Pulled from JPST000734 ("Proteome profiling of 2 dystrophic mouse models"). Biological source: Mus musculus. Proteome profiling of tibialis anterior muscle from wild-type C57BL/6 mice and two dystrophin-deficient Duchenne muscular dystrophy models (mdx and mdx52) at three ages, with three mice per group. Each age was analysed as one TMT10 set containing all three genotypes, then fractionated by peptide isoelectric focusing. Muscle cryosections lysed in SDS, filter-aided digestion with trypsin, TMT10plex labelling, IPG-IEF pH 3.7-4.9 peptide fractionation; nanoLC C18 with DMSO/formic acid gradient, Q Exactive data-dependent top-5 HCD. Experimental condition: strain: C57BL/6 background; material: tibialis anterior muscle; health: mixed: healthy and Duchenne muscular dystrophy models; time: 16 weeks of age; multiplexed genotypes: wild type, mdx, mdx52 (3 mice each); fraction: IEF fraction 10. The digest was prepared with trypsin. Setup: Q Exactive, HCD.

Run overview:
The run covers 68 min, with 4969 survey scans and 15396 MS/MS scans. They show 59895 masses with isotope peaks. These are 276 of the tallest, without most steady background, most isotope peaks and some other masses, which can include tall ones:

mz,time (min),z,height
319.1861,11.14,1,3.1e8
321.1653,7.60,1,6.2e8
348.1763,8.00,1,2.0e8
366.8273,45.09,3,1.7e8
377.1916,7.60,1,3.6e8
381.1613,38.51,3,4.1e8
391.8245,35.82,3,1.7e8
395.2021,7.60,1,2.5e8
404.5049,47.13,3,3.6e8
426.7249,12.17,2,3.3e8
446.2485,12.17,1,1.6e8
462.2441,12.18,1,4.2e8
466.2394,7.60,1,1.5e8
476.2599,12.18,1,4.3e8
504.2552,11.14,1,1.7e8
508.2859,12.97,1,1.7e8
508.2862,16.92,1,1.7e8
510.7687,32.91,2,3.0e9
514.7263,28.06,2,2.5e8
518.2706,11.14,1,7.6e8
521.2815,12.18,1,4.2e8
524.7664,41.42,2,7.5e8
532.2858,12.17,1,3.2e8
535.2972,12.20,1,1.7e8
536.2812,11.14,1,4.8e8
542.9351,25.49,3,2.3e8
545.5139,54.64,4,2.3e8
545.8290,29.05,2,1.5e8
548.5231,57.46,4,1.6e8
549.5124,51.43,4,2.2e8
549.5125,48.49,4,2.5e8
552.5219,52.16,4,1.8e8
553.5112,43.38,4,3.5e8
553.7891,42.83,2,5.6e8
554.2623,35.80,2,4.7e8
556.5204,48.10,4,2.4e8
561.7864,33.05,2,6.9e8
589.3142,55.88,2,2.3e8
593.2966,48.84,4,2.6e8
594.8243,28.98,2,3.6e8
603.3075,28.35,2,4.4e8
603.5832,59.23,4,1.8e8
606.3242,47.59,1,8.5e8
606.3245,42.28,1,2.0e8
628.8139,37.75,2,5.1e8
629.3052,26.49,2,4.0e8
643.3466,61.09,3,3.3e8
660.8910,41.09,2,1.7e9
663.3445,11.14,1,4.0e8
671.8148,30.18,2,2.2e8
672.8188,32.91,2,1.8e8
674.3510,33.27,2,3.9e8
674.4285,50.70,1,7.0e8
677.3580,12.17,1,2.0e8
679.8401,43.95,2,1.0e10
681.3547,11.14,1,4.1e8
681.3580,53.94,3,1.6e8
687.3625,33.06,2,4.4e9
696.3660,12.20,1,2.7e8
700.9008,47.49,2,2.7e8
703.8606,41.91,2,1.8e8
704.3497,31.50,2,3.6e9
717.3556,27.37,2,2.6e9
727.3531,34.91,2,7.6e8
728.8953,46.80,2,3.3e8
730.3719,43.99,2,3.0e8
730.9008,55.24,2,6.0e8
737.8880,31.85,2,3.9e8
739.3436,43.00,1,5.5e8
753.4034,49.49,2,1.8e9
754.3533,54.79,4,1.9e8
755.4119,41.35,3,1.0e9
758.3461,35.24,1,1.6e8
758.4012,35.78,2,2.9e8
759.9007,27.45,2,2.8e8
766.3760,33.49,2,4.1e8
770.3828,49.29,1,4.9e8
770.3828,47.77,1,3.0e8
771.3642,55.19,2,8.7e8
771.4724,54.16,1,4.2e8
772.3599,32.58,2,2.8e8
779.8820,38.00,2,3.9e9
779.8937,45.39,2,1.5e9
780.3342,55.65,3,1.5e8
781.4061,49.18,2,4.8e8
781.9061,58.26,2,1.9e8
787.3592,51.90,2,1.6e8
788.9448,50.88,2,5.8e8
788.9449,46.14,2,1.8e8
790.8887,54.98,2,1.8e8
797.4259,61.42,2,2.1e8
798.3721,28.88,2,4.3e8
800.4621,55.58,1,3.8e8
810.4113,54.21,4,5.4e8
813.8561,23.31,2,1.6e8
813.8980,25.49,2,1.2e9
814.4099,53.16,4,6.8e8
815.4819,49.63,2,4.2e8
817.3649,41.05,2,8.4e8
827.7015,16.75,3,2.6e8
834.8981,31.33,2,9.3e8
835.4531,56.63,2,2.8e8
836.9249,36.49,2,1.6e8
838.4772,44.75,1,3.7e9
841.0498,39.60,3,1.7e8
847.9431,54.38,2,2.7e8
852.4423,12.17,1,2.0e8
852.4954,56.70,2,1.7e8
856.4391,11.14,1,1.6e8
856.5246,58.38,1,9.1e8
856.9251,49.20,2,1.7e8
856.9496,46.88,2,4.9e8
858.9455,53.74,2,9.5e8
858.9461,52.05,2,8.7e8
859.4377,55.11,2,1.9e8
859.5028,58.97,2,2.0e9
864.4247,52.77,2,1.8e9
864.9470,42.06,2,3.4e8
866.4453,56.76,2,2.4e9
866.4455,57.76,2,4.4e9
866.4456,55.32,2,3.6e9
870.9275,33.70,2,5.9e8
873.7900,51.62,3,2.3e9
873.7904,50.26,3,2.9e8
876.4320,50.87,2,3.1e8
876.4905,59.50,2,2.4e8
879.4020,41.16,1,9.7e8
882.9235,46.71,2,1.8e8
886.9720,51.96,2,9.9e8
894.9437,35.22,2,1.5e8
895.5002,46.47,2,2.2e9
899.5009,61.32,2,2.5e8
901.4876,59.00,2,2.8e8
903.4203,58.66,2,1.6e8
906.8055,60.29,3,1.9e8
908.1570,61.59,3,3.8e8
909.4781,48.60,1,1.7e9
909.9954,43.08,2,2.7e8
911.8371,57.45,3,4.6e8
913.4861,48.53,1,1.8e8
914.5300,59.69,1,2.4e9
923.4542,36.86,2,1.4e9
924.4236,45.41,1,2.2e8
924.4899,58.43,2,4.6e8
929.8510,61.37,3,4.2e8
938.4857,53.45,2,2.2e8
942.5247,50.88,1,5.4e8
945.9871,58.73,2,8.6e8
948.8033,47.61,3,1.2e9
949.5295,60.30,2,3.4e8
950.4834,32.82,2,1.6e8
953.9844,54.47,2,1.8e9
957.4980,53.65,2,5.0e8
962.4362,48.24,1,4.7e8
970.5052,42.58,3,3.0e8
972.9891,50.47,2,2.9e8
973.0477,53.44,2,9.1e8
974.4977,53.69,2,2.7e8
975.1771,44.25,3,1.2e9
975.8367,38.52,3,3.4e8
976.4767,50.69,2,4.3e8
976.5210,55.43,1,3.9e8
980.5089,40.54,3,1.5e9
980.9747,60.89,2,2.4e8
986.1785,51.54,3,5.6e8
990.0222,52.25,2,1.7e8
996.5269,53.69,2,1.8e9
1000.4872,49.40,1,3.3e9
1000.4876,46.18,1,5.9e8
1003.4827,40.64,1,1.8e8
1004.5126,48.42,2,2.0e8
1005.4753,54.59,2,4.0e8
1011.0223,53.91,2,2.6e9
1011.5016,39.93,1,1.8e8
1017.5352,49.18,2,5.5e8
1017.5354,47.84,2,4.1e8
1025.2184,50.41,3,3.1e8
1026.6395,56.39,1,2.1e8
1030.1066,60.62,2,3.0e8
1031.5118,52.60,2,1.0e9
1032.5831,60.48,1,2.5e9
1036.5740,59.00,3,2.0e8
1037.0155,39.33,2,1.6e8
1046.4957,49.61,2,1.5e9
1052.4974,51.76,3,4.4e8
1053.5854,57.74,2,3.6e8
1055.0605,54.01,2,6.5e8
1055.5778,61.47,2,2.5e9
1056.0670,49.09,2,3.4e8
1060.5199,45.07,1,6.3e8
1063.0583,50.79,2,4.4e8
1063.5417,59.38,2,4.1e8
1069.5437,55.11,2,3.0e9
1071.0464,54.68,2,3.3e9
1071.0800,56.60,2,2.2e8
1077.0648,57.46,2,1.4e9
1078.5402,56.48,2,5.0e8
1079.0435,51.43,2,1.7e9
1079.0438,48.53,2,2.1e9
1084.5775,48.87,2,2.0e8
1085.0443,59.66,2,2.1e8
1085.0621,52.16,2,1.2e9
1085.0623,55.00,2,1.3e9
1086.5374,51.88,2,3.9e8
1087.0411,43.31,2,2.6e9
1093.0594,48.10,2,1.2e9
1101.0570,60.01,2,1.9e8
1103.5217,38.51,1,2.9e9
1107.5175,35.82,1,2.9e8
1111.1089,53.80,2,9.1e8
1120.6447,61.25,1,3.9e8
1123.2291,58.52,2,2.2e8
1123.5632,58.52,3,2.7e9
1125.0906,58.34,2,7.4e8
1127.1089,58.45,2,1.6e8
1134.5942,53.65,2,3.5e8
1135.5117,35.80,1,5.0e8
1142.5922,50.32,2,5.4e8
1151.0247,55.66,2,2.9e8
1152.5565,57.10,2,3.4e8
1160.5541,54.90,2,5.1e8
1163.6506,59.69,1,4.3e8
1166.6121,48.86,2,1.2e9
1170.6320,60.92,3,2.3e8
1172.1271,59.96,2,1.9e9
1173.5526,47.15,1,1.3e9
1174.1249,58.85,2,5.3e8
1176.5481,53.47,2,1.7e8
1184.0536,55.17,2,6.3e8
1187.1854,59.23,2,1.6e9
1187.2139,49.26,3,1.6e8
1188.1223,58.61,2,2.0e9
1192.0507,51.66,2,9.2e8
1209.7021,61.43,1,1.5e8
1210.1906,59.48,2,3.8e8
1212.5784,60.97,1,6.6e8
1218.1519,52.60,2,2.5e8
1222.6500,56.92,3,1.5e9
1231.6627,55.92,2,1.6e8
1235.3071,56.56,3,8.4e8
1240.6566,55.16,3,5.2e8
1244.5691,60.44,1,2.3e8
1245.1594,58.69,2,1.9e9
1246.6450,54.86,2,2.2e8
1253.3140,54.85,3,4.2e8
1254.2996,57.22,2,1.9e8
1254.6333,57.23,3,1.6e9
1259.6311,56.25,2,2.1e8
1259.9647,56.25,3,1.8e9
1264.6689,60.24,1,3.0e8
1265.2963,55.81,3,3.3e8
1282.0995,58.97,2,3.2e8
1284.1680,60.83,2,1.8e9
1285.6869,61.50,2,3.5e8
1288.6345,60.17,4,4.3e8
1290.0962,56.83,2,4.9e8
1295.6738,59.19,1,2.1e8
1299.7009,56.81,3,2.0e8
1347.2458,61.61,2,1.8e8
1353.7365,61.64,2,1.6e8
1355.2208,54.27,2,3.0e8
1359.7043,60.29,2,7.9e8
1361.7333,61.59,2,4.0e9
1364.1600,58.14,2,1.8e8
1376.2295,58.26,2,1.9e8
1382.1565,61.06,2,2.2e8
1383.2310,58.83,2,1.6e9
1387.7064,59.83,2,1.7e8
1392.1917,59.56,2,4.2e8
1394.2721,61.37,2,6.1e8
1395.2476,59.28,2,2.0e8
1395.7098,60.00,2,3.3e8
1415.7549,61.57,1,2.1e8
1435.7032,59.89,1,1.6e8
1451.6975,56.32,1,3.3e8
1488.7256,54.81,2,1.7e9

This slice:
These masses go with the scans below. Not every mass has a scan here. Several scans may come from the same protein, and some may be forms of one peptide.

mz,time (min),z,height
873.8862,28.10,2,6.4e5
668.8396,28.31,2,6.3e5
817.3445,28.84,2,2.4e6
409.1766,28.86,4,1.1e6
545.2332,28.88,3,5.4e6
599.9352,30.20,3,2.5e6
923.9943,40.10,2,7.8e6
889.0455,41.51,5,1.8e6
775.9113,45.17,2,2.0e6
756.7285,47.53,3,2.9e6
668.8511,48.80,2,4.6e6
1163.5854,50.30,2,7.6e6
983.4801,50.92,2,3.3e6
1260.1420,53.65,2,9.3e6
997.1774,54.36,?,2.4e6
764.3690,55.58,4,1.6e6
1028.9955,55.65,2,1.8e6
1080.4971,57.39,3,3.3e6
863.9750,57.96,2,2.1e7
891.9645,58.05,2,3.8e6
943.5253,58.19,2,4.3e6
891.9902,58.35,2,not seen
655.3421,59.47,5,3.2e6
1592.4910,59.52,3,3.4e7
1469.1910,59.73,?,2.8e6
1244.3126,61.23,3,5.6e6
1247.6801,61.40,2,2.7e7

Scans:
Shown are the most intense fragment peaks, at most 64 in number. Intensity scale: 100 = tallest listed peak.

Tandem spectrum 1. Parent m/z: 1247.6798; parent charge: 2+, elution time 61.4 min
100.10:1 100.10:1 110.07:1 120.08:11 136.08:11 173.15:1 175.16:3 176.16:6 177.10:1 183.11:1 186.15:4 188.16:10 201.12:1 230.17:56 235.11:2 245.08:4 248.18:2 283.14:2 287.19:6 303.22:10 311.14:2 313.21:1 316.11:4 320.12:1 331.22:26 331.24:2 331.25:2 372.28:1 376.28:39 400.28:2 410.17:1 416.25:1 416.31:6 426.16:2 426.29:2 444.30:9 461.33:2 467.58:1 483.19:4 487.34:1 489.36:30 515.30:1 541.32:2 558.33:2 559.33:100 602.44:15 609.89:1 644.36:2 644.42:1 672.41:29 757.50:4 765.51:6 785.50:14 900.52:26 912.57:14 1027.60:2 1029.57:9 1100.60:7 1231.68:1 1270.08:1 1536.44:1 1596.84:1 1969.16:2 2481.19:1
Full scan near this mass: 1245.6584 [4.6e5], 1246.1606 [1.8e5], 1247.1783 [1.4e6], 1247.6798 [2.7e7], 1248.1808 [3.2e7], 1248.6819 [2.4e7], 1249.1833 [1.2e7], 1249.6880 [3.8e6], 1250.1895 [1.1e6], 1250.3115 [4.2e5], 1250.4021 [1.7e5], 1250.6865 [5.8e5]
Ion assignments: y(1) +K(tmt) (376.28); y(2) +L (489.36); y(3) +I (602.44); y(4) +Y (765.51); y(5) +F (912.57); y(6) +D (1027.60); y(8) +GF (1231.68); b(1) +(tmt)-T (331.22); b(2) +L (444.30); b(3) +D (559.33); b(4) +L (672.41); b(5) +I (785.50); b(6) +D (900.52); b(7) +E (1029.57); b(8) +A (1100.60); b(2)-H2O (426.29); b(3)-H2O (541.32); a(1) (303.22); a(2) (416.31); a(4) (644.42); a(5) (757.50); internal-AY (235.11); internal-DE (245.08); internal-FY-CO (283.14); internal-FY (311.14); internal-DEA (316.11); internal-GFD (320.12); internal-FDF (410.17); internal-DFY (426.16); internal-YGFD (483.19); imm F (120.08); imm Y (136.08); whole tag (230.17)
Hits: {"(tmt)-TLDLIDEAYGFDFYILK(tmt)": "99%"}

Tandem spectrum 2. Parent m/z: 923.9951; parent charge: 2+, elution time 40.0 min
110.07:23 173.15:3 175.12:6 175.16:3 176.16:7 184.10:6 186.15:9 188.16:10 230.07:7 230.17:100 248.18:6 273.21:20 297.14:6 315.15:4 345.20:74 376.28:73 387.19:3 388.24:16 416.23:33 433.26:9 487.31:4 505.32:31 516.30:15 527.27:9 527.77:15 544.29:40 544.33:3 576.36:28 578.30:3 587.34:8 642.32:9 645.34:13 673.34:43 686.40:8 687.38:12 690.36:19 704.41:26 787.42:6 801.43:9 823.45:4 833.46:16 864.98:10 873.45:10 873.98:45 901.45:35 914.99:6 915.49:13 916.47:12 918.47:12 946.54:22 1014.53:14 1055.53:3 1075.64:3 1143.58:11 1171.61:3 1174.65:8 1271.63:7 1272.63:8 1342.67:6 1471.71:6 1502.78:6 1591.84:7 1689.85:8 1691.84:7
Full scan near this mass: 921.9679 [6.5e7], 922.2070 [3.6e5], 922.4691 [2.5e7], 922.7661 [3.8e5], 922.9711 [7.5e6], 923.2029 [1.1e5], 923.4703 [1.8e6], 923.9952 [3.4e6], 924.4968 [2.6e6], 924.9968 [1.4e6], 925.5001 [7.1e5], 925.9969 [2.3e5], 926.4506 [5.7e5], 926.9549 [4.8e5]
Ion assignments: y(1) +K(tmt) (376.28); y(2) +E (505.32); y(3) +A (576.36); y(4) +Q (704.41); y(5) +E (833.46); y(6) +L (946.54); y(7) +K(succ) (1174.65); y(10) +AQE (1502.78); b(1) +(tmt)-D (345.20); b(2) +A (416.23); b(3) +Q (544.29); b(4) +E (673.34); b(5) +K(succ) (901.45); b(6) +L (1014.53); b(7) +E (1143.58); b(8) +Q (1271.63); b(9) +A (1342.67); b(10) +E (1471.71); y(2)-H2O (487.31); y(4)-H2O (686.40); y(4)-NH3 (687.38); b(3)-NH3 (527.27); a(2) (388.24); a(3) (516.30); a(4) (645.34); a(5) (873.45); precursor-H2O(2+) (914.99); precursor-NH3(2+) (915.49); whole tag (230.17); b(8) iso1 (1272.63)
Hits: {"(tmt)-DAQEK(succ)LEQAEK(tmt)": "90%"}

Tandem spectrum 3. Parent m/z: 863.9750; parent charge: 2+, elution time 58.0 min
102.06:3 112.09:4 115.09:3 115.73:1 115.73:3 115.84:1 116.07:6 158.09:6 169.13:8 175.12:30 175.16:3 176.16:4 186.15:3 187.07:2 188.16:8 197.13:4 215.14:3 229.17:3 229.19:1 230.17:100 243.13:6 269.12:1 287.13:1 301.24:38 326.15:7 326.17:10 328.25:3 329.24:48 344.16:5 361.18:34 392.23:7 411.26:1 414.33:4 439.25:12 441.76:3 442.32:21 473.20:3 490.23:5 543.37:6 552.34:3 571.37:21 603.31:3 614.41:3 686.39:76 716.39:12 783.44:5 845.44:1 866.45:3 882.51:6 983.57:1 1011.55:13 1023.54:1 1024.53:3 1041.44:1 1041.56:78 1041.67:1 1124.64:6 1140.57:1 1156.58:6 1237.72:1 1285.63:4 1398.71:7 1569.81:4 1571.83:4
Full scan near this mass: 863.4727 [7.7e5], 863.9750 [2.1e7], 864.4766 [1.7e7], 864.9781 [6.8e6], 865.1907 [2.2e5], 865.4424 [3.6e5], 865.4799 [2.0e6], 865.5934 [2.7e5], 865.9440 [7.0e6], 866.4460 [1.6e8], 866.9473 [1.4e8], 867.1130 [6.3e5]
Ion assignments: y(1) +R (175.12); y(3) +GE (361.18); y(4) +E (490.23); y(5) +I (603.31); y(6) +L (716.39); y(7) +E (845.44); y(9) +PV (1041.56); y(10) +D (1156.58); y(11) +E (1285.63); y(12) +L (1398.71); b(1) +(tmt)-V (329.24); b(2) +L (442.32); b(3) +E (571.37); b(4) +D (686.39); b(5) +P (783.44); b(6) +V (882.51); b(7) +E (1011.55); b(8) +L (1124.64); b(9) +I (1237.72); y(1)-NH3 (158.09); y(2)-NH3 (287.13); y(3)-NH3 (344.16); y(4)-NH3 (473.20); y(9)-H2O (1023.54); y(9)-NH3 (1024.53); a(1) (301.24); a(2) (414.33); a(3) (543.37); internal-PV-CO (169.13); internal-EG (187.07); internal-PV (197.13); internal-LE-CO (215.14); internal-LE (243.13); internal-PVE (326.17); internal-PVEL (439.25); internal-PVELI (552.34); imm E (102.06); imm R-NH3 (112.09); whole tag (230.17)
Hits: {"(tmt)-VLEDPVELIEGER": "99%"}

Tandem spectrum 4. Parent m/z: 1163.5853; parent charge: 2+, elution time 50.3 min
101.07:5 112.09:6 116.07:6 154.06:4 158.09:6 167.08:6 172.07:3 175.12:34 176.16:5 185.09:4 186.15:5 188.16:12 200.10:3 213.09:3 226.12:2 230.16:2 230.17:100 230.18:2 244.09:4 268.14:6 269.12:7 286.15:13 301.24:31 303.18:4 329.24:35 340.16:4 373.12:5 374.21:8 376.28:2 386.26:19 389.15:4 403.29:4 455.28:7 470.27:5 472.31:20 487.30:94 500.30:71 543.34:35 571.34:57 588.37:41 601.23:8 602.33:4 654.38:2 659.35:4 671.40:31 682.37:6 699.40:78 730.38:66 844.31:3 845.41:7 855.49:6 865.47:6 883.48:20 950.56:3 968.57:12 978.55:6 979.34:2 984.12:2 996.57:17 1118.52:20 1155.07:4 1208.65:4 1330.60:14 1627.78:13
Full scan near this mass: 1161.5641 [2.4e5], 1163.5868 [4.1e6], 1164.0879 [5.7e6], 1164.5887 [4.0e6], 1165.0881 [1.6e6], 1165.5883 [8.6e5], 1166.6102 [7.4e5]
Ion assignments: y(1) +R (175.12); y(2) +Q (303.18); y(3) +A (374.21); y(4) +L (487.30); y(5) +D (602.33); y(6) +G (659.35); y(7) +A (730.38); y(8) +D (845.41); y(10) +C(cam)L (1118.52); y(12) +PD (1330.60); y(15) +PSL (1627.78); b(1) +(tmt)-V (329.24); b(2) +G (386.26); b(3) +N (500.30); b(4) +A (571.34); b(5) +Q (699.40); b(7) +PS (883.48); b(8) +L (996.57); b(10) +PD (1208.65); y(1)-NH3 (158.09); y(2)-NH3 (286.15); y(4)-NH3 (470.27); b(5)-NH3 (682.37); b(7)-H2O (865.47); b(8)-H2O (978.55); a(1) (301.24); a(3) (472.31); a(4) (543.34); a(5) (671.40); a(7) (855.49); a(8) (968.57); precursor-NH3(2+) (1155.07); internal-PS-H2O (167.08); internal-GN (172.07); internal-PS (185.09); internal-AQ (200.10); internal-PD (213.09); internal-QP (226.12); internal-DAG (244.09); internal-PDC(cam) (373.12); internal-DC(cam)L (389.15); internal-PDC(cam)LD (601.23); imm Q (101.07); imm R-NH3 (112.09); whole tag (230.17)
Hits: {"(tmt)-VGNAQPSLPDC(cam)LDAGDLAQR": "99%"}

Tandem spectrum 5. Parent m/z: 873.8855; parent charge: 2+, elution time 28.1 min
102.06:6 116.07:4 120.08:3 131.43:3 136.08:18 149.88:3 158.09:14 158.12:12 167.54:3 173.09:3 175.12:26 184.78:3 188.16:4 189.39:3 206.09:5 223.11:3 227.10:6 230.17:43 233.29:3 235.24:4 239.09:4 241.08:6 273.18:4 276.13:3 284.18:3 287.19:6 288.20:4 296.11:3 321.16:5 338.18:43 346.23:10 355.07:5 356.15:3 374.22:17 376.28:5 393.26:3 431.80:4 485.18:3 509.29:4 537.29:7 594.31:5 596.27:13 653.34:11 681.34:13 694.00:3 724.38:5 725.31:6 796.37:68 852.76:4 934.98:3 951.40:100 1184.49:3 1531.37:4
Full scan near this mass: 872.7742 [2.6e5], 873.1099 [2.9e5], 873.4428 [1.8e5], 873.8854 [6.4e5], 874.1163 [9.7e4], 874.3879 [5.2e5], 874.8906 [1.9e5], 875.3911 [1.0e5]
Ion assignments: y(1) +R (175.12); y(2) +Y (338.18); y(4) +EE (596.27); y(5) +E (725.31); y(7) +PE (951.40); b(1) +(tmt)-G (287.19); b(2) +S (374.22); b(3) +Y (537.29); b(4) +G (594.31); b(5) +S (681.34); b(6) +D (796.37); y(1)-NH3 (158.09); y(2)-NH3 (321.16); a(2) (346.23); a(3) (509.29); a(5) (653.34); internal-PE (227.10); internal-PEE (356.15); internal-PEEE (485.18); imm E (102.06); imm Y (136.08); whole tag (230.17)
Hits: {"(tmt)-GSYGSDPEEEEYR": "99%"}

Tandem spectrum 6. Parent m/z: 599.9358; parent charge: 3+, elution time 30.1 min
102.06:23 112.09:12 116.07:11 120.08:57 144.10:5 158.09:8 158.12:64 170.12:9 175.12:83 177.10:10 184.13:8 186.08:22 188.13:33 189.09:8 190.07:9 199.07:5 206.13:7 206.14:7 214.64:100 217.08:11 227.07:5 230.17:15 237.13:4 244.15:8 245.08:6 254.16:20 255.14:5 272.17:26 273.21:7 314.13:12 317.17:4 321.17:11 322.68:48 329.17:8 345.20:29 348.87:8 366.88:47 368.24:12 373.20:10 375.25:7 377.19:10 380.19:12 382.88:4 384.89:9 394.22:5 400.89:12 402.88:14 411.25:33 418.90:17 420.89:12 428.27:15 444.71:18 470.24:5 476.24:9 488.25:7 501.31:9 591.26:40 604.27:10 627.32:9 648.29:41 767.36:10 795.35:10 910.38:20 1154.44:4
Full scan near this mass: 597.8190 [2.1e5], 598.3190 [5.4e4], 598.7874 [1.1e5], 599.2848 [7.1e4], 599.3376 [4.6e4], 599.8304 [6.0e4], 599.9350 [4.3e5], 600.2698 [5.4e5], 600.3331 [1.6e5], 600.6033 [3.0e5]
Ion assignments: y(1) +R (175.12); y(3) +PR (428.27); y(3)(2+) (214.64); y(5)(2+) +SE (322.68); y(6)(2+) +D (380.19); y(7)(2+) +E (444.71); y(10)(2+) +GFD (604.27); b(1) +(tmt)-D (345.20); b(2) +M (476.24); b(3) +D (591.26); b(4) +G (648.29); b(5) +F (795.35); b(6) +D (910.38); b(8) +ED (1154.44); y(1)-NH3 (158.09); y(3)-NH3 (411.25); y(3)-NH3(2+) (206.13); y(5)-NH3 (627.32); a(5) (767.36); internal-SE-CO (189.09); internal-SE-H2O (199.07); internal-SE (217.08); internal-DE-H2O (227.07); internal-DE (245.08); internal-PR (254.16); internal-SEP (314.13); internal-SEPR (470.24); imm E (102.06); imm R-NH3 (112.09); imm F (120.08); whole tag (230.17)
Hits: {"(tmt)-DMDGFDEDSEPRR": "99%"}

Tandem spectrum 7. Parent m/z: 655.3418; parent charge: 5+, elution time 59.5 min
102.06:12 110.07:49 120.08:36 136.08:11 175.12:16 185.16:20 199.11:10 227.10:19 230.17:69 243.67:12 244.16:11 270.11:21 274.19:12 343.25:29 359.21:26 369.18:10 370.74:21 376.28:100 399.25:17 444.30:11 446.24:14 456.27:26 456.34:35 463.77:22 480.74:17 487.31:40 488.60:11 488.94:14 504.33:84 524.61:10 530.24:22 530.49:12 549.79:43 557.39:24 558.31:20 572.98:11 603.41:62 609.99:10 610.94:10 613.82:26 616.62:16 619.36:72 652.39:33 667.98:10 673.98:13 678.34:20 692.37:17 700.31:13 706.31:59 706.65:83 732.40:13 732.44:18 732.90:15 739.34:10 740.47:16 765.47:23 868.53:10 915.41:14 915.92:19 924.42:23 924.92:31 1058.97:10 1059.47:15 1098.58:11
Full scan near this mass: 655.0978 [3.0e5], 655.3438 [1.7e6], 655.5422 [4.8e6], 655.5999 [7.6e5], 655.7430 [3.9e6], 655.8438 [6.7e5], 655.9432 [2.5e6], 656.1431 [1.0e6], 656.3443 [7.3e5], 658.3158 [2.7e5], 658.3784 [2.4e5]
Ion assignments: y(1) +K(tmt) (376.28); y(2) +Q (504.33); y(3) +D (619.36); y(4) +L (732.44); b(1) +(tmt)-I (343.25); b(2) +L (456.34); b(3) +F (603.41); b(4) +H (740.47); b(4)(2+) (370.74); b(5)(2+) +G (399.25); b(6)(2+) +E (463.77); b(8) +GD (1098.58); b(8)(2+) (549.79); b(9)(2+) +Q (613.82); b(10)(2+) +E (678.34); b(14)(2+) (924.42); b(17)(2+) +PGD (1058.97); y(2)-NH3 (487.31); y(2)-NH3(2+) (244.16); b(14)-H2O(2+) (915.41); internal-EP-CO (199.11); internal-EP (227.10); internal-DPG (270.11); internal-PGDV (369.18); imm E (102.06); imm H (110.07); imm F (120.08); whole tag (230.17); b(14)-H2O(2+) iso1 (915.92); b(14)(2+) iso1 (924.92); b(17)(2+) iso1 (1059.47)
Hits: {"(tmt)-ILFHGEGDQEPELDPGDVIIVLDQK(tmt) with a calcium ion in place of two protons (+37.947 Da); the site is not settled": "90%"}

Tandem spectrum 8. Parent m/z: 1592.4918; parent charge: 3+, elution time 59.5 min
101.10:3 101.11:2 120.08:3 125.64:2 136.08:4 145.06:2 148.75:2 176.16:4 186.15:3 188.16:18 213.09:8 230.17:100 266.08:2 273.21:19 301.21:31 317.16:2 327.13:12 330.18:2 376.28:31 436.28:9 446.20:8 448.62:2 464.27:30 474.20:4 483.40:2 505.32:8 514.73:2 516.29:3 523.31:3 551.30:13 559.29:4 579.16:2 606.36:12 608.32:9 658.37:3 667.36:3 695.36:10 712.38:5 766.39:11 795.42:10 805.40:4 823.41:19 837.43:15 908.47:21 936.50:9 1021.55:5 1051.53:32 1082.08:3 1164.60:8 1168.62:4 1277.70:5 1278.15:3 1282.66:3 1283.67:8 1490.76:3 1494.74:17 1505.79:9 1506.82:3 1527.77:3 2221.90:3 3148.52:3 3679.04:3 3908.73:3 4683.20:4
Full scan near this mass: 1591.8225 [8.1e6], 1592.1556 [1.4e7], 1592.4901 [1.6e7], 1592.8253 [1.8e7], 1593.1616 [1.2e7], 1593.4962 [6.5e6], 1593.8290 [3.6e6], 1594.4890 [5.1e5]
Ion assignments: y(1) +K(tmt) (376.28); y(2) +E (505.32); y(3) +T (606.36); y(4) +C(cam) (766.39); y(5) +A (837.43); y(6) +A (908.47); y(7) +I (1021.55); y(8) +F (1168.62); y(9) +N (1282.66); y(11) +PD (1494.74); b(1) +(tmt)-A (301.21); b(2) +Y (464.27); b(3) +S (551.30); b(4) +G (608.32); b(5) +S (695.36); b(6) +Q (823.41); b(7) +I (936.50); b(8) +D (1051.53); b(9) +I (1164.60); b(10) +L (1277.70); b(12) +ID (1505.79); b(16)(2+) (1082.08); y(12)-H2O(2+) (795.42); b(6)-H2O (805.40); a(1) (273.21); a(2) (436.28); a(3) (523.31); a(5) (667.36); internal-SG (145.06); internal-PD (213.09); internal-PDN (327.13); internal-PDNF (474.20); internal-DQGK(tmt) (658.37); imm F (120.08); imm Y (136.08); whole tag (230.17); y(9) iso1 (1283.67)
Hits: {"(tmt)-AYSGSQIDILIDQGK(tmt)DDEFLSNGQLLPDNFIAAC(cam)TEK(tmt) at M+2": "45%", "(tmt)-AYSGSQIDILIDQGK(tmt)DDEFLSN(deam)GQLLPDNFIAAC(cam)TEK(tmt) at M+1": "45%"}
Either deamidation, or the instrument picked a heavier isotope.

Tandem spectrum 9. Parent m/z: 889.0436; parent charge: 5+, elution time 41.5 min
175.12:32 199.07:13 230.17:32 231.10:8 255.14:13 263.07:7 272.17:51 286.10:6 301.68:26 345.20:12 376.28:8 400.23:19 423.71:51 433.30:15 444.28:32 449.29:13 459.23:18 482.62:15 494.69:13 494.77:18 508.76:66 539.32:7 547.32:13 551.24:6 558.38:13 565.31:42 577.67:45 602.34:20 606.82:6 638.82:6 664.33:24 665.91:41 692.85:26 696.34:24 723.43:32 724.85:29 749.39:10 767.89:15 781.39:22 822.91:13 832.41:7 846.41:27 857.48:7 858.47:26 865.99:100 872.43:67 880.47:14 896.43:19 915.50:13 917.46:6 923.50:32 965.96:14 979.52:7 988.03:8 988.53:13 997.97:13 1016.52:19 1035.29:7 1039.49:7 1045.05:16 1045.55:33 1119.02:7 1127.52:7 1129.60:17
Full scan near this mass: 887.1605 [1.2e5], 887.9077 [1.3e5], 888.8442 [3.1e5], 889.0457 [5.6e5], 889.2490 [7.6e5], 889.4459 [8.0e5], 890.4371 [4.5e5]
Ion assignments: y(1) +R (175.12); y(3) +PQ (400.23); y(7)(2+) (665.91); y(7)(3+) (444.28); y(8)(2+) +D (723.43); y(8)(3+) (482.62); y(11)(2+) +GLD (865.99); y(11)(3+) (577.67); y(12)(2+) +N(deam) (923.50); y(13)(2+) +E (988.03); y(14)(2+) +N (1045.05); b(3) +(tmt)-RTD (602.34); b(3)(2+) (301.68); b(5) +ED (846.41); b(5)(2+) (423.71); b(6) +A (917.46); b(6)(2+) (459.23); b(7) +V (1016.52); b(7)(2+) (508.76); b(8) +L (1129.60); b(8)(2+) (565.31); b(9)(2+) +M(ox) (638.82); b(10)(2+) +D (696.34); b(11)(2+) +G (724.85); b(12)(2+) +L (781.39); b(14)(2+) +TE (896.43); y(11)-NH3(2+) (857.48); y(13)-NH3(2+) (979.52); b(13)-H2O(2+) (822.91); a(7) (988.53); internal-TE (231.10); internal-M(ox)D (263.07); whole tag (230.17); y(14)(2+) iso1 (1045.55)
Hits: {"(tmt)-RTDEDAVLM(ox)DGLTESDTASVNEN(deam)GLDDSEK(tmt)K(tmt)PQR at M+1": "90%"}

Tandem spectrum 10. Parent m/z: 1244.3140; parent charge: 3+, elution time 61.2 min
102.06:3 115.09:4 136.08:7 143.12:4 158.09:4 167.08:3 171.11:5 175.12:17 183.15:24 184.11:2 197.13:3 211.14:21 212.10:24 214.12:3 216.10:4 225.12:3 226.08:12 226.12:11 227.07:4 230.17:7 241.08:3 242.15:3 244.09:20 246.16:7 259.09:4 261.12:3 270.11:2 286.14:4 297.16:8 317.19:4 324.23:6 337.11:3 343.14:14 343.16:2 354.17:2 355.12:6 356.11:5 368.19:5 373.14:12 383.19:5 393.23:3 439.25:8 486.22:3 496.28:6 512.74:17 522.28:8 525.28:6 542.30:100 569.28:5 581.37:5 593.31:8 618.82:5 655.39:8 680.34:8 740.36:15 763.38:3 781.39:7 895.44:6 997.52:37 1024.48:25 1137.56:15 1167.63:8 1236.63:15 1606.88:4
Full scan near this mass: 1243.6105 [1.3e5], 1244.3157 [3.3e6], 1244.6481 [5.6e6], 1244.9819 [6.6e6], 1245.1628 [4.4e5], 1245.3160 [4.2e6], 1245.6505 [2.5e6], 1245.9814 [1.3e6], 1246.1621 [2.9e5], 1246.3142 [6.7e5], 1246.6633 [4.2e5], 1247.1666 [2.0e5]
Ion assignments: y(1) +R (175.12); y(2) +A (246.16); y(3) +A (317.19); y(5) +PQ (542.30); y(6) +I (655.39); y(9) +PNM (997.52); y(11) +GI (1167.63); b(1) +(tmt)-Y (393.23); b(2) +E (522.28); b(3) +A (593.31); b(4) +S (680.34); b(5) +T (781.39); b(6) +N (895.44); b(7) +E (1024.48); b(8) +L (1137.56); b(9) +V (1236.63); y(1)-NH3 (158.09); y(5)-NH3 (525.28); b(5)-H2O (763.38); internal-LG-CO (143.12); internal-LG (171.11); internal-PI-CO (183.15); internal-PN-CO (184.11); internal-PI (211.14); internal-PN (212.10); internal-VN (214.12); internal-TN (216.10); internal-NE-H2O (226.08); internal-PQ (226.12); internal-EE-H2O (241.08); internal-GIA (242.15); internal-NE (244.09); internal-EE (259.09); internal-YP (261.12); internal-IDG (286.14); internal-PQA (297.16); internal-PII (324.23); internal-PNM (343.14); internal-VNE (343.16); internal-NEE-H2O (355.12); internal-PQAA (368.19); internal-NEE (373.14); internal-DGIP (383.19); internal-PIID (439.25); internal-NEEL (486.22); internal-PIIDG (496.28); imm E (102.06); imm Y (136.08); whole tag (230.17)
Hits: {"(tmt)-YEASTNELVNEELGIAYPIIDGIPNMIPQAAR": "99%"}

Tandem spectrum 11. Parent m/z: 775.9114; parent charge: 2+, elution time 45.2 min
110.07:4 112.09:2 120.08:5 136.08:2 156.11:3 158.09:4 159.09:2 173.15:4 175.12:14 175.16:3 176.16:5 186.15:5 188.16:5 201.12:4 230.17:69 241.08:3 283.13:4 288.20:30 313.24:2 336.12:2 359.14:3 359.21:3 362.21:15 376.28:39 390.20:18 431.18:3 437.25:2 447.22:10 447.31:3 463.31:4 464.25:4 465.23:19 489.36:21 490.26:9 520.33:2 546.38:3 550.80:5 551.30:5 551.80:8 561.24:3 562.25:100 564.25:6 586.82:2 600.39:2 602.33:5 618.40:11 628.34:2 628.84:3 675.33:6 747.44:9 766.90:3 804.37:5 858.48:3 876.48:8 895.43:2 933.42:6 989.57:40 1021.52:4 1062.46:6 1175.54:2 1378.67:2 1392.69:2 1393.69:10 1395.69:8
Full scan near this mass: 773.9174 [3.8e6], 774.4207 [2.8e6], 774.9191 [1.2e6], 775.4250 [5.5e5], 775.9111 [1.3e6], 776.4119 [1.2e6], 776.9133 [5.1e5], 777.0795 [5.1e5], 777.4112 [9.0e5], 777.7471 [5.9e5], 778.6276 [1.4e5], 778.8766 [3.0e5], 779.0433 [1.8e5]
Ion assignments: y(1) +K(tmt) (376.28); y(2) +L (489.36); y(3) +E (618.40); y(4) +E (747.44); y(5) +E (876.48); y(6) +L (989.57); b(1) +(tmt)-C(cam) (390.20); b(2) +G (447.22); b(3) +D (562.25); b(4) +L (675.33); b(5) +E (804.37); b(6) +E (933.42); b(7) +E (1062.46); b(8) +L (1175.54); y(3)-H2O (600.39); y(5)-H2O (858.48); a(1) (362.21); precursor-H2O(2+) (766.90); whole tag (230.17)
Hits: {"(tmt)-C(cam)GDLEEELK(tmt)": "99%"}

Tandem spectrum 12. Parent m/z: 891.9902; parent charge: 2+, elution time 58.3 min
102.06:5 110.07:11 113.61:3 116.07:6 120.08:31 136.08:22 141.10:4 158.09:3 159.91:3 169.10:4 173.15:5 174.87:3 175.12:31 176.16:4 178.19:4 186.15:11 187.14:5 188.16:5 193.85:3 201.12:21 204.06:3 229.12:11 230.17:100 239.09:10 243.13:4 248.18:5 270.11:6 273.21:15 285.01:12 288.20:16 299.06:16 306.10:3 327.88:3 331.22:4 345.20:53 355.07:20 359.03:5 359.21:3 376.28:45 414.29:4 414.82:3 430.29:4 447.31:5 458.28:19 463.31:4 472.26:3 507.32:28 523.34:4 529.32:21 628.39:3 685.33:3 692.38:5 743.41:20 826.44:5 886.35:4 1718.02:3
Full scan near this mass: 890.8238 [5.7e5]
Ion assignments: y(1) +K(tmt) (376.28); y(2) +M (507.32); y(5) +FGD (826.44); b(1) +(tmt)-D (345.20); b(2) +I (458.28); b(3) +A (529.32); b(4) +V (628.39); b(5) +D (743.41); a(2) (430.29); imm F (120.08); whole tag (230.17)
Hits: {"(tmt)-DIAVDTLFGDMK(tmt)": "99%"}

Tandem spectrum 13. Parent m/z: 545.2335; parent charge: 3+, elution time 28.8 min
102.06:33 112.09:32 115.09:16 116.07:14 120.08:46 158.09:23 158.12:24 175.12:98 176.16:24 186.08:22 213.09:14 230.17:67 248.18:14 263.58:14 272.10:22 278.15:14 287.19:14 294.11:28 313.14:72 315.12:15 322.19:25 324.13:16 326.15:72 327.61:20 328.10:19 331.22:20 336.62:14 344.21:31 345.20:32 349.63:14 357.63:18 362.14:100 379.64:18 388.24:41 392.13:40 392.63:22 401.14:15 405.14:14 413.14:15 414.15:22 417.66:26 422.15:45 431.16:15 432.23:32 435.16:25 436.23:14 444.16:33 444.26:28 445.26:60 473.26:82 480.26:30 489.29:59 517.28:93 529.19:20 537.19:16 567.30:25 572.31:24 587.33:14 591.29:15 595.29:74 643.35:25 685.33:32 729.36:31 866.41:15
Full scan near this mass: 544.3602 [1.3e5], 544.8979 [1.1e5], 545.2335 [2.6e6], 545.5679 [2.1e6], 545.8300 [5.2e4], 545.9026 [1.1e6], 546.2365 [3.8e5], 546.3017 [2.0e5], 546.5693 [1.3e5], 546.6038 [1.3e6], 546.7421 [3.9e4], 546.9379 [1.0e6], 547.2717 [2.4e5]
Ion assignments: y(1) +R (175.12); y(2) +F (322.19); y(4) +GT (480.26); y(5)(2+) +E(ca) (324.13); b(1) +(tmt)-T (331.22); b(2) +G (388.24); b(3) +E (517.28); b(5) +PD (729.36); y(1)-NH3 (158.09); y(5)-H2O(2+) (315.12); y(6)-H2O(2+) (379.64); y(7)-H2O(2+) (444.16); a(3) (489.29); imm E (102.06); imm R-NH3 (112.09); imm F (120.08); whole tag (230.17)
Hits: {"(tmt)-TGEPDEEEGTFR and a calcium ion in place of two protons (+37.947 Da), position not fixed by the fragments": "90%"}

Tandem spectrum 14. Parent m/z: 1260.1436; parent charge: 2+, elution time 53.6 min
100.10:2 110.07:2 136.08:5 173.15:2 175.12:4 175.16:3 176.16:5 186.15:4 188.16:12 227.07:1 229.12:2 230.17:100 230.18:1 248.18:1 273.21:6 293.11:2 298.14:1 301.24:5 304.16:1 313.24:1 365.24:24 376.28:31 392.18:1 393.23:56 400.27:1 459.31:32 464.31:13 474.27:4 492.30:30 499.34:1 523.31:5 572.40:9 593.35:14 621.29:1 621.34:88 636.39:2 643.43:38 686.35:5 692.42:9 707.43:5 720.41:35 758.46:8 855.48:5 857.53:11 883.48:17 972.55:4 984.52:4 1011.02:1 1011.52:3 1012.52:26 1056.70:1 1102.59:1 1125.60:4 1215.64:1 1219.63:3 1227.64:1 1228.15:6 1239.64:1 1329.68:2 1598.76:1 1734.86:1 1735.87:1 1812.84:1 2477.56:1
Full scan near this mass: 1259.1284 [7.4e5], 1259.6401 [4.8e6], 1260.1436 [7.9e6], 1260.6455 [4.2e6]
Ion assignments: y(1) +K(tmt) (376.28); y(2) +M(ox) (523.31); y(3) +L (636.39); y(4) +A (707.43); b(1) +(tmt)-Y (393.23); b(2) +V (492.30); b(3) +E (621.34); b(4) +V (720.41); b(5) +Y (883.48); b(6) +E (1012.52); b(7) +I (1125.60); b(8) +N (1239.64); y(2)-CH4SO (459.31); y(3)-CH4SO (572.40); y(4)-CH4SO (643.43); y(5)-CH4SO (758.46); y(6)-CH4SO (857.53); y(7)-CH4SO (972.55); y(9)-CH4SO (1215.64); y(10)-CH4SO (1329.68); a(1) (365.24); a(2) (464.31); a(3) (593.35); a(4) (692.42); a(5) (855.48); a(6) (984.52); precursor-CH4SO(2+) (1227.64); internal-VE (229.12); internal-YE (293.11); internal-EVY (392.18); imm Y (136.08); whole tag (230.17)
Hits: {"(tmt)-YVEVYEINNEDVDALM(ox)K(tmt) at M+1": "80%", "(tmt)-YVEVYEINN(deam)EDVDALM(ox)K(tmt)": "15%"}
Either deamidation, or the instrument picked a heavier isotope.

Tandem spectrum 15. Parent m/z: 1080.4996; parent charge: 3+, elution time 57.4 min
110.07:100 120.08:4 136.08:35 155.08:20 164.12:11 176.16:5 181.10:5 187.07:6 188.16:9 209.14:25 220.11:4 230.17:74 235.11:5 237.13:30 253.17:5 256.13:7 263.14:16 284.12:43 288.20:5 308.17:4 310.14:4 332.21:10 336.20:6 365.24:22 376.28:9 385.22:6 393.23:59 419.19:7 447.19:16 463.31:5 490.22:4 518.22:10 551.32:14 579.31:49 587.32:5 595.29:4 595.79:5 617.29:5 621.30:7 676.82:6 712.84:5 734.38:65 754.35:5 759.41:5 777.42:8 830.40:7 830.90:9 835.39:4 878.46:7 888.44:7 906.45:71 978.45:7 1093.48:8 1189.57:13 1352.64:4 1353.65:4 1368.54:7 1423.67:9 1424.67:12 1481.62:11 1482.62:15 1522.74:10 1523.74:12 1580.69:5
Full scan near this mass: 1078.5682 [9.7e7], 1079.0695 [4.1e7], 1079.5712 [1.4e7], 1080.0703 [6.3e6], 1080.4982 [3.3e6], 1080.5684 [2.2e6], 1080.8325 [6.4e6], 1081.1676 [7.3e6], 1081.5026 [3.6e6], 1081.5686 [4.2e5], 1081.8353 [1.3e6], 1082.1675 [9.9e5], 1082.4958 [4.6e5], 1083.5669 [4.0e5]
Ion assignments: y(2) +PF (263.14); y(5) +RDS (621.30); y(6) +I (734.38); y(8) +ED (978.45); y(9) +D (1093.48); y(11) +C(cam)D (1368.54); y(12) +I (1481.62); y(13) +V (1580.69); b(1) +(tmt)-Y (393.23); b(2) +W (579.31); b(4) +PT (777.42); b(5) +E (906.45); b(8) +PGE (1189.57); b(9) +Y (1352.64); b(10) +A (1423.67); b(11) +V (1522.74); b(12)(2+) +H (830.40); y(4)-H2O (447.19); b(4)-H2O (759.41); b(5)-H2O (888.44); a(1) (365.24); a(2) (551.32); a(5) (878.46); internal-PG (155.08); internal-GE (187.07); internal-VH-CO (209.14); internal-YA (235.11); internal-VH (237.13); internal-EPG (284.12); internal-AVH (308.17); internal-VHV (336.20); internal-DIR (385.22); internal-PGEYA (518.22); internal-PGEYAV (617.29); imm H (110.07); imm F (120.08); imm Y (136.08); whole tag (230.17); b(12)(2+) iso1 (830.90); b(9) iso1 (1353.65); b(10) iso1 (1424.67); y(12) iso1 (1482.62); b(11) iso1 (1523.74)
Hits: {"(tmt)-YWPTEPGEYAVHVIC(cam)DDEDIRDSPF": "99%"}

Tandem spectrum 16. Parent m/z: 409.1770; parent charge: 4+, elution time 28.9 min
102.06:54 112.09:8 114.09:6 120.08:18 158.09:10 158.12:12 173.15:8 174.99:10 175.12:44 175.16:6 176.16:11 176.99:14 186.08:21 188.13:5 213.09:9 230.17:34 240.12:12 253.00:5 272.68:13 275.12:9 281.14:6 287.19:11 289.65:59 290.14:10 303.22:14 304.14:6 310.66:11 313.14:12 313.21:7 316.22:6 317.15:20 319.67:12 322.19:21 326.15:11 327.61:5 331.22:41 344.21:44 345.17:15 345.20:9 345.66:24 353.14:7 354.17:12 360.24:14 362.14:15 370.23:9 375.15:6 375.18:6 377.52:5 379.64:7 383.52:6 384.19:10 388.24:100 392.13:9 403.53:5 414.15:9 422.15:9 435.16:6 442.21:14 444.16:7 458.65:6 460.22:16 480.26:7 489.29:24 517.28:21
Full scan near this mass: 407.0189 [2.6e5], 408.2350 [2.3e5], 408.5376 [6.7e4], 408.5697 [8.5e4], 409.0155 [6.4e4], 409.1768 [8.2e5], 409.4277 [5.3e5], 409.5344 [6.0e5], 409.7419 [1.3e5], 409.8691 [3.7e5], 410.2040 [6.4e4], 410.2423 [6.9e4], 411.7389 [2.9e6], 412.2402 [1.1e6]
The same neutral mass as scan 13, at another charge and at about the same time. Shared peaks include that scan's b(1), b(2), b(3), y(1), y(2) and y(4).
Ion assignments: y(1) +R (175.12); y(2) +F (322.19); y(4) +GT (480.26); b(1) +(tmt)-T (331.22); b(2) +G (388.24); b(3) +E (517.28); y(1)-NH3 (158.09); y(6)-H2O(2+) (379.64); y(7)-H2O(2+) (444.16); b(2)-H2O (370.23); a(1) (303.22); a(2) (360.24); a(3) (489.29); imm E (102.06); imm R-NH3 (112.09); imm F (120.08); whole tag (230.17)
Hits: {"(tmt)-TGEPDEEEGTFR plus a calcium ion in place of two protons (+37.947 Da), site not determined": "90%"}

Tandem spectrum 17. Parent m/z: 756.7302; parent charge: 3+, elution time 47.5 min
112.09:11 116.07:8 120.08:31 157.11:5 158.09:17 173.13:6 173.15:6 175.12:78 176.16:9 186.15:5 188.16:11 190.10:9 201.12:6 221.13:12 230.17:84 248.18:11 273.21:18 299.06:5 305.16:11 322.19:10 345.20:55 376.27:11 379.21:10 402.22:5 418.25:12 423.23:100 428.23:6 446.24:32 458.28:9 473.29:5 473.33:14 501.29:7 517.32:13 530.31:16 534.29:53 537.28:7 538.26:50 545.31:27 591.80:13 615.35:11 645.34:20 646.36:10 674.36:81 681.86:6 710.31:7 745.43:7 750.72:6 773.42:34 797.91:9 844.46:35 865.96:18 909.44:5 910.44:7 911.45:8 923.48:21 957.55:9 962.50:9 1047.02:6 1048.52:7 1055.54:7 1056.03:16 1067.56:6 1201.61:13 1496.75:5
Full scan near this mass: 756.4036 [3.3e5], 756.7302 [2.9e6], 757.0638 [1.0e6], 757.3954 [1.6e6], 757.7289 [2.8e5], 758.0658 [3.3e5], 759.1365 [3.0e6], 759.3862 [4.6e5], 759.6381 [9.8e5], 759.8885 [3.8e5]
Ion assignments: y(1) +R (175.12); y(2) +F (322.19); y(3) +T (423.23); y(4) +N(deam) (538.26); y(6) +GD (710.31); y(7) +K(tmt) (1067.56); y(7)(2+) (534.29); y(8)(2+) +D (591.80); y(12)(2+) (797.91); y(15)(2+) +TVE (962.50); b(1) +(tmt)-D (345.20); b(2) +T (446.24); b(3) +V (545.31); b(4) +E (674.36); b(5) +V (773.42); b(6) +A (844.46); b(7) +L (957.55); b(9) +ED (1201.61); b(12)(2+) +K(tmt)GD (865.96); b(13)(2+) +N(deam) (923.48); y(1)-H2O (157.11); y(1)-NH3 (158.09); y(2)-NH3 (305.16); b(2)-H2O (428.23); a(2) (418.25); a(3) (517.32); a(4) (646.36); a(5) (745.43); precursor-H2O(3+) (750.72); internal-TV-CO (173.13); internal-TV (201.12); internal-DK(tmt) (473.29); internal-DK(tmt)G (530.31); internal-DK(tmt)GD (645.34); imm R-NH3 (112.09); imm F (120.08); whole tag (230.17)
Hits: {"(tmt)-DTVEVALEDK(tmt)GDN(deam)TFR": "99%"}

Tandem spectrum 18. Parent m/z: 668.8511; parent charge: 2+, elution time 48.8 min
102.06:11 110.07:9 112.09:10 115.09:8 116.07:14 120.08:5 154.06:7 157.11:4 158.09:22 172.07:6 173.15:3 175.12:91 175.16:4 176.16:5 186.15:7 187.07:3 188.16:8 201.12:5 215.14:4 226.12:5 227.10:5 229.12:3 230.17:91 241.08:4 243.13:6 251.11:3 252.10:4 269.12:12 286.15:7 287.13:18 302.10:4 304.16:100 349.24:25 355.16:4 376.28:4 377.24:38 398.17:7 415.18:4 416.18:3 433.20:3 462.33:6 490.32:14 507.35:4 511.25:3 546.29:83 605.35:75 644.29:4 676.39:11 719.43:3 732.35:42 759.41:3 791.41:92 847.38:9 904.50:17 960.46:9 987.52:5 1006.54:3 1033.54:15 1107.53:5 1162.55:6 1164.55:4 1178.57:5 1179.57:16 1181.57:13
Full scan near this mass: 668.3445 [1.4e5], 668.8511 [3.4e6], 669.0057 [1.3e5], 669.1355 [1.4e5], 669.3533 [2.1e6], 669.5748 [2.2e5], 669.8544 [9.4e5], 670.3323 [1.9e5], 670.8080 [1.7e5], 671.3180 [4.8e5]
Ion assignments: y(1) +R (175.12); y(2) +E (304.16); y(3) +E (433.20); y(4) +L (546.29); y(6) +AD (732.35); y(7) +D (847.38); y(8) +L (960.46); b(1) +(tmt)-F (377.24); b(2) +L (490.32); b(3) +D (605.35); b(4) +A (676.39); b(5) +D (791.41); b(6) +L (904.50); b(7) +E (1033.54); y(1)-H2O (157.11); y(1)-NH3 (158.09); y(2)-H2O (286.15); y(2)-NH3 (287.13); y(3)-NH3 (416.18); y(5)-NH3 (644.29); y(7)-H2O(2+) (415.18); a(1) (349.24); a(2) (462.33); internal-DA (187.07); internal-LD-CO (201.12); internal-LE-CO (215.14); internal-LD (229.12); internal-LE (243.13); internal-DAD (302.10); imm E (102.06); imm R-NH3 (112.09); imm F (120.08); whole tag (230.17)
Hits: {"(tmt)-FLDADLEER": "99%"}

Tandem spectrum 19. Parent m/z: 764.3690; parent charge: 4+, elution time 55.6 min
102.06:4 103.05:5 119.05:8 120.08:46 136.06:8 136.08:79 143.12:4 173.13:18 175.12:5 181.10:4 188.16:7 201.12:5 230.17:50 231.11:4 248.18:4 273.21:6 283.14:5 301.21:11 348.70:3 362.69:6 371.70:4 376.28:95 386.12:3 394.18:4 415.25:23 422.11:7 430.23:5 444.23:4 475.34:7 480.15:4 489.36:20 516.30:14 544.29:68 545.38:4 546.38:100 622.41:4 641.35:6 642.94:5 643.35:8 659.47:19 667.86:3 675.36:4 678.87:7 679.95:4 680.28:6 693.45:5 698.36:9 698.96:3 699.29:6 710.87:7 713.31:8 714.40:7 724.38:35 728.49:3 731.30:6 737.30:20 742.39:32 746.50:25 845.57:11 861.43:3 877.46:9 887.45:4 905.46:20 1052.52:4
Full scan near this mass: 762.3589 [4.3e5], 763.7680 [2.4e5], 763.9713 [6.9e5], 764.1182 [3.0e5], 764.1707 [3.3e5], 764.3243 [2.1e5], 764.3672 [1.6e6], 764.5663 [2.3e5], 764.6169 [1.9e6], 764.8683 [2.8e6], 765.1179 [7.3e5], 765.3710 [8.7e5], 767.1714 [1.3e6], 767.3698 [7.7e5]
Ion assignments: y(1) +K(tmt) (376.28); y(2) +I (489.36); y(3) +G (546.38); y(4) +I (659.47); y(5) +S (746.50); y(6) +V (845.57); b(1) +(tmt)-A (301.21); b(2) +N (415.25); b(3) +E (544.29); b(4) +P (641.35); b(5) +T (742.39); b(6) +Y (905.46); b(7) +F (1052.52); y(5)-H2O (728.49); b(5)-H2O (724.38); b(6)-H2O (887.45); a(1) (273.21); a(3) (516.30); a(5) (714.40); a(6) (877.46); internal-TV-CO (173.13); internal-TV (201.12); imm E (102.06); imm F (120.08); imm Y (136.08); whole tag (230.17)
Hits: {"(tmt)-ANEPTYFTVDC(cam)SEAGQGDVSIGIK(tmt) with a potassium ion in place of a proton (+37.956 Da) (unlocalised)": "90%"}

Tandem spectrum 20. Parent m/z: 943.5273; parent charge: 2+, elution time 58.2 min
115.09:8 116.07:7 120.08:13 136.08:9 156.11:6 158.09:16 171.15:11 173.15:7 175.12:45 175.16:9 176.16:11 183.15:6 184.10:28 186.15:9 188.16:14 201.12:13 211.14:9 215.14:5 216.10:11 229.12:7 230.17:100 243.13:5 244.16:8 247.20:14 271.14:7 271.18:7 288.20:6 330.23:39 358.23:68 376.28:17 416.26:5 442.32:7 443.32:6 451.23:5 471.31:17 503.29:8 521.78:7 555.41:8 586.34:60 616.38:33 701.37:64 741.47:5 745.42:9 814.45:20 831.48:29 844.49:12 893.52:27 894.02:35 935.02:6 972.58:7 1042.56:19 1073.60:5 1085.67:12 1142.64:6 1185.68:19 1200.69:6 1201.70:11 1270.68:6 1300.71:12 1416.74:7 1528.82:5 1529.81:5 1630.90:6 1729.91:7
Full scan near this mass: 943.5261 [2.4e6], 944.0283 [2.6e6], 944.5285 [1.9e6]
Ion assignments: y(1) +R (175.12); y(2) +L (288.20); y(3) +Q (416.26); y(4) +S (503.29); y(5) +L (616.38); y(6) +E (745.42); y(7) +V (844.49); y(9) +LK(succ) (1185.68); y(10) +D (1300.71); y(12) +LD (1528.82); b(1) +(tmt)-Q (358.23); b(2) +L (471.31); b(3) +D (586.34); b(4) +D (701.37); b(5) +L (814.45); b(6) +K(succ) (1042.56); b(6)(2+) (521.78); b(8) +VE (1270.68); y(1)-NH3 (158.09); y(2)-NH3 (271.18); a(1) (330.23); a(2) (443.32); precursor-NH3(2+) (935.02); internal-LS (201.12); internal-EL-CO (215.14); internal-SQ (216.10); internal-LD (229.12); internal-EL (243.13); whole tag (230.17); y(12) iso1 (1529.81)
Hits: {"(tmt)-QLDDLK(succ)VELSQLR": "90%"}

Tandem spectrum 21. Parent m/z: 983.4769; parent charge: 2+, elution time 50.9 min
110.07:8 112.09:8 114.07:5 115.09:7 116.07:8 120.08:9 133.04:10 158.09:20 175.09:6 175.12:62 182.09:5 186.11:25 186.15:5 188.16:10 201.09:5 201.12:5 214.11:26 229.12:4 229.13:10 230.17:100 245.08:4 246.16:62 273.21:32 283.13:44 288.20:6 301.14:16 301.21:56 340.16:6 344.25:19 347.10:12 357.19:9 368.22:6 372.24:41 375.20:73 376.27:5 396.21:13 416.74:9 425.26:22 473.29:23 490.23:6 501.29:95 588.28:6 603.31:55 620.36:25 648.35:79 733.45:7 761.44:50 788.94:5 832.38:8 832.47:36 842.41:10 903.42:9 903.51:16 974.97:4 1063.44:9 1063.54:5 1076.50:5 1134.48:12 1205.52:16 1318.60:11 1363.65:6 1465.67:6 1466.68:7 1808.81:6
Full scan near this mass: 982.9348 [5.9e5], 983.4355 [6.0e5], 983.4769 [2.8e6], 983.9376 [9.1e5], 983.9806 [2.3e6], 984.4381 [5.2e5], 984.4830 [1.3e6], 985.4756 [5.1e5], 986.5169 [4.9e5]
Ion assignments: y(1) +R (175.12); y(2) +A (246.16); y(3) +E (375.20); y(4) +D (490.23); y(5) +L (603.31); y(8) +GGD (832.38); y(9) +A (903.42); y(10) +C(cam) (1063.44); y(11) +A (1134.48); y(12) +A (1205.52); y(13) +L (1318.60); y(14) +F (1465.67); b(1) +(tmt)-A (301.21); b(2) +A (372.24); b(3) +E (501.29); b(4) +F (648.35); b(5) +L (761.44); b(6) +A (832.47); b(7) +A (903.51); b(8) +C(cam) (1063.54); b(12) (1363.65); y(1)-NH3 (158.09); y(2)-NH3 (229.13); y(3)-H2O (357.19); a(1) (273.21); a(2) (344.25); a(3) (473.29); a(4) (620.36); a(5) (733.45); precursor-NH3(2+) (974.97); internal-AE (201.09); internal-DL-CO (201.12); internal-DL (229.12); internal-DE (245.08); imm R-NH3 (112.09); imm F (120.08); imm C(cam) (133.04); whole tag (230.17); y(14) iso1 (1466.68)
Hits: {"(tmt)-AAEFLAAC(cam)AGGDLDEAR": "99%"}

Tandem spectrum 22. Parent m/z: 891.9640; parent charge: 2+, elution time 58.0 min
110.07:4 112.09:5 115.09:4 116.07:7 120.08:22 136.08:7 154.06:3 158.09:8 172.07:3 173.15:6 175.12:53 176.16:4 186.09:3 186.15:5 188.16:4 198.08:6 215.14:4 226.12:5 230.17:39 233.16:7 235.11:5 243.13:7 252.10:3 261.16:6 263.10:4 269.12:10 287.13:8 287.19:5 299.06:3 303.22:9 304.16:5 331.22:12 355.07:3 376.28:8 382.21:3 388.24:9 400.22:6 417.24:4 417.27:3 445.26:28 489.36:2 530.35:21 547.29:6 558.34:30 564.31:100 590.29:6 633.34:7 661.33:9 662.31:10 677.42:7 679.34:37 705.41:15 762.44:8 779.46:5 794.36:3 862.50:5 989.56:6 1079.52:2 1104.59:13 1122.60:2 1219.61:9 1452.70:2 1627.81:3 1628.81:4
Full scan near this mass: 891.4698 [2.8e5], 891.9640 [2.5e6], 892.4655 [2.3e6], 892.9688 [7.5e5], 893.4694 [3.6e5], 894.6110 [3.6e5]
Ion assignments: y(1) +R (175.12); y(2) +E (304.16); y(3) +L (417.24); y(4) +F (564.31); y(5) +N(deam) (679.34); y(6) +D (794.36); y(13) (1452.70); b(1) +(tmt)-T (331.22); b(2) +G (388.24); b(3) +G (445.26); b(4) +L (558.34); b(5) +F (705.41); b(6) +G (762.44); b(8) +QV (989.56); b(9) +D (1104.59); b(10) +N(deam) (1219.61); y(1)-NH3 (158.09); y(2)-NH3 (287.13); y(3)-NH3 (400.22); y(4)-NH3 (547.29); y(5)-H2O (661.33); y(5)-NH3 (662.31); a(1) (303.22); a(4) (530.35); a(5) (677.42); internal-GQ (186.09); internal-LE-CO (215.14); internal-LF-CO (233.16); internal-N(deam)F-CO (235.11); internal-LE (243.13); internal-LF (261.16); internal-N(deam)F (263.10); imm R-NH3 (112.09); imm F (120.08); whole tag (230.17)
Hits: {"(tmt)-TGGLFGQVDN(deam)FLER": "99%"}

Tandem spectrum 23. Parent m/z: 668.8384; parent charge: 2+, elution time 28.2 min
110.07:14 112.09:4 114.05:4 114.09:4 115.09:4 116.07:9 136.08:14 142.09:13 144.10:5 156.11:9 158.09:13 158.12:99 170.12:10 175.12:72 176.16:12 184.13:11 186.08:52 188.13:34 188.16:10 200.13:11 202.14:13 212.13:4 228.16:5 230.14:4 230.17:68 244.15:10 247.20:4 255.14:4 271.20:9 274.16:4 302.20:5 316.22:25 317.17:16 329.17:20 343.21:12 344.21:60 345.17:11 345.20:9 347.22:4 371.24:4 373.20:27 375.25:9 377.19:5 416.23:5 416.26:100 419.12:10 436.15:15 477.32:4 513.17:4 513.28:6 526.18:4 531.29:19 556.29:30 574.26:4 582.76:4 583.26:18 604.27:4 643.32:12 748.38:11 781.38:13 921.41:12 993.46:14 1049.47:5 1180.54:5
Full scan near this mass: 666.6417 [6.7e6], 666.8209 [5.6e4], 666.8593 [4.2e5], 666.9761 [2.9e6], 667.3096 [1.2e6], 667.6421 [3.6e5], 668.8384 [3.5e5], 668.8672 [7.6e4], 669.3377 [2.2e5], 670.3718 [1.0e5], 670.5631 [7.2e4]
Ion assignments: y(1) +R (175.12); y(4) +GAI (416.26); y(5) +N(deam) (531.29); y(7) +SY (781.38); y(9) +PD (993.46); b(1) +(tmt)-N (344.21); b(3) +PD (556.29); b(4) +S (643.32); b(6) +YN(deam) (921.41); b(8) +GA (1049.47); y(1)-NH3 (158.09); a(1) (316.22); imm R-NH3 (112.09); imm Y (136.08); whole tag (230.17)
Hits: {"(tmt)-NPDSYN(deam)GAIR": "99%"}

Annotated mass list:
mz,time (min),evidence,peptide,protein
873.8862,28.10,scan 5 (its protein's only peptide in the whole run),(tmt)-GSYGSDPEEEEYR,Tjp2 (rests on one peptide)
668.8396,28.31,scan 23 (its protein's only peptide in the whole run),(tmt)-NPDSYN(deam)GAIR,Nudcd3 (rests on one peptide)
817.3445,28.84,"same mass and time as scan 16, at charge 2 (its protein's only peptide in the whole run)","(tmt)-TGEPDEEEGTFR plus a calcium ion in place of two protons (+37.947 Da), site not determined",Fxyd1 (rests on one peptide)
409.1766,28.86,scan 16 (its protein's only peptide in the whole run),"(tmt)-TGEPDEEEGTFR plus a calcium ion in place of two protons (+37.947 Da), site not determined",Fxyd1 (rests on one peptide)
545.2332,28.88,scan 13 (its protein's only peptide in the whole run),"(tmt)-TGEPDEEEGTFR, carrying a calcium ion in place of two protons (+37.947 Da) at an undetermined site",Fxyd1 (rests on one peptide)
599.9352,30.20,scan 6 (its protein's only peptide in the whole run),(tmt)-DMDGFDEDSEPRR,Sdf4 (rests on one peptide)
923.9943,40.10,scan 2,(tmt)-DAQEK(succ)LEQAEK(tmt),Tpm2
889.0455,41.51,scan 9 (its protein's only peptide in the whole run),(tmt)-RTDEDAVLM(ox)DGLTESDTASVNEN(deam)GLDDSEK(tmt)K(tmt)PQR at M+1,Fxr1 (rests on one peptide)
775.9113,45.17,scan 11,(tmt)-C(cam)GDLEEELK(tmt),Tpm2 (or a close relative)
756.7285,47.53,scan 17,(tmt)-DTVEVALEDK(tmt)GDN(deam)TFR,Flnc
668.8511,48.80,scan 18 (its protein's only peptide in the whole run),(tmt)-FLDADLEER,Dop1b (rests on one peptide)
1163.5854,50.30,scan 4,(tmt)-VGNAQPSLPDC(cam)LDAGDLAQR,Ehbp1l1
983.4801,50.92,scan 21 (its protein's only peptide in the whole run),(tmt)-AAEFLAAC(cam)AGGDLDEAR,Ppp1r12c (rests on one peptide)
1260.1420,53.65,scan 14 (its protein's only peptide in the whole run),(tmt)-YVEVYEINNEDVDALM(ox)K(tmt) at M+1 (uncertain),Grsf1 (rests on one peptide)
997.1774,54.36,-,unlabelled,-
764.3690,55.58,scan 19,"(tmt)-ANEPTYFTVDC(cam)SEAGQGDVSIGIK(tmt) and a potassium ion in place of a proton (+37.956 Da), position not fixed by the fragments",Flnc
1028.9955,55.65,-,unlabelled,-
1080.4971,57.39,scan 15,(tmt)-YWPTEPGEYAVHVIC(cam)DDEDIRDSPF,Flnc
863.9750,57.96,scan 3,(tmt)-VLEDPVELIEGER,Casq1
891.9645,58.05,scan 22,(tmt)-TGGLFGQVDN(deam)FLER,Cacna1s
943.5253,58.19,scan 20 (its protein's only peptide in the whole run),(tmt)-QLDDLK(succ)VELSQLR,Rpl35 (rests on one peptide)
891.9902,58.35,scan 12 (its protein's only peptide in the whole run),(tmt)-DIAVDTLFGDMK(tmt),Narf (rests on one peptide)
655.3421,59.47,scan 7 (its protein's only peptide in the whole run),"(tmt)-ILFHGEGDQEPELDPGDVIIVLDQK(tmt) and a calcium ion in place of two protons (+37.947 Da), position not fixed by the fragments",Dnaja4 (rests on one peptide)
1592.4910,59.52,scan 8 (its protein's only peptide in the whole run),(tmt)-AYSGSQIDILIDQGK(tmt)DDEFLSNGQLLPDNFIAAC(cam)TEK(tmt) at M+2 (uncertain),Esd (rests on one peptide)
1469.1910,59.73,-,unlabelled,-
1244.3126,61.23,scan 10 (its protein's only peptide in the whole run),(tmt)-YEASTNELVNEELGIAYPIIDGIPNMIPQAAR,Pyurf (rests on one peptide)
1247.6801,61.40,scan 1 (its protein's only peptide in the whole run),(tmt)-TLDLIDEAYGFDFYILK(tmt),Mrpl28 (rests on one peptide)

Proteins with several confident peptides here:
- Scans 2 and 11: 2 peptides of Tropomyosin beta chain (Tpm2, P58774). These scans cover residues 66-76 and 190-198 of its 284 residues. 1 of the peptides could also come from a close relative.
- Scans 15, 17 and 19: 3 peptides of Filamin-C (Flnc, Q8VHX6). These scans cover residues 423-438, 631-655 and 782-805 of its 2726 residues.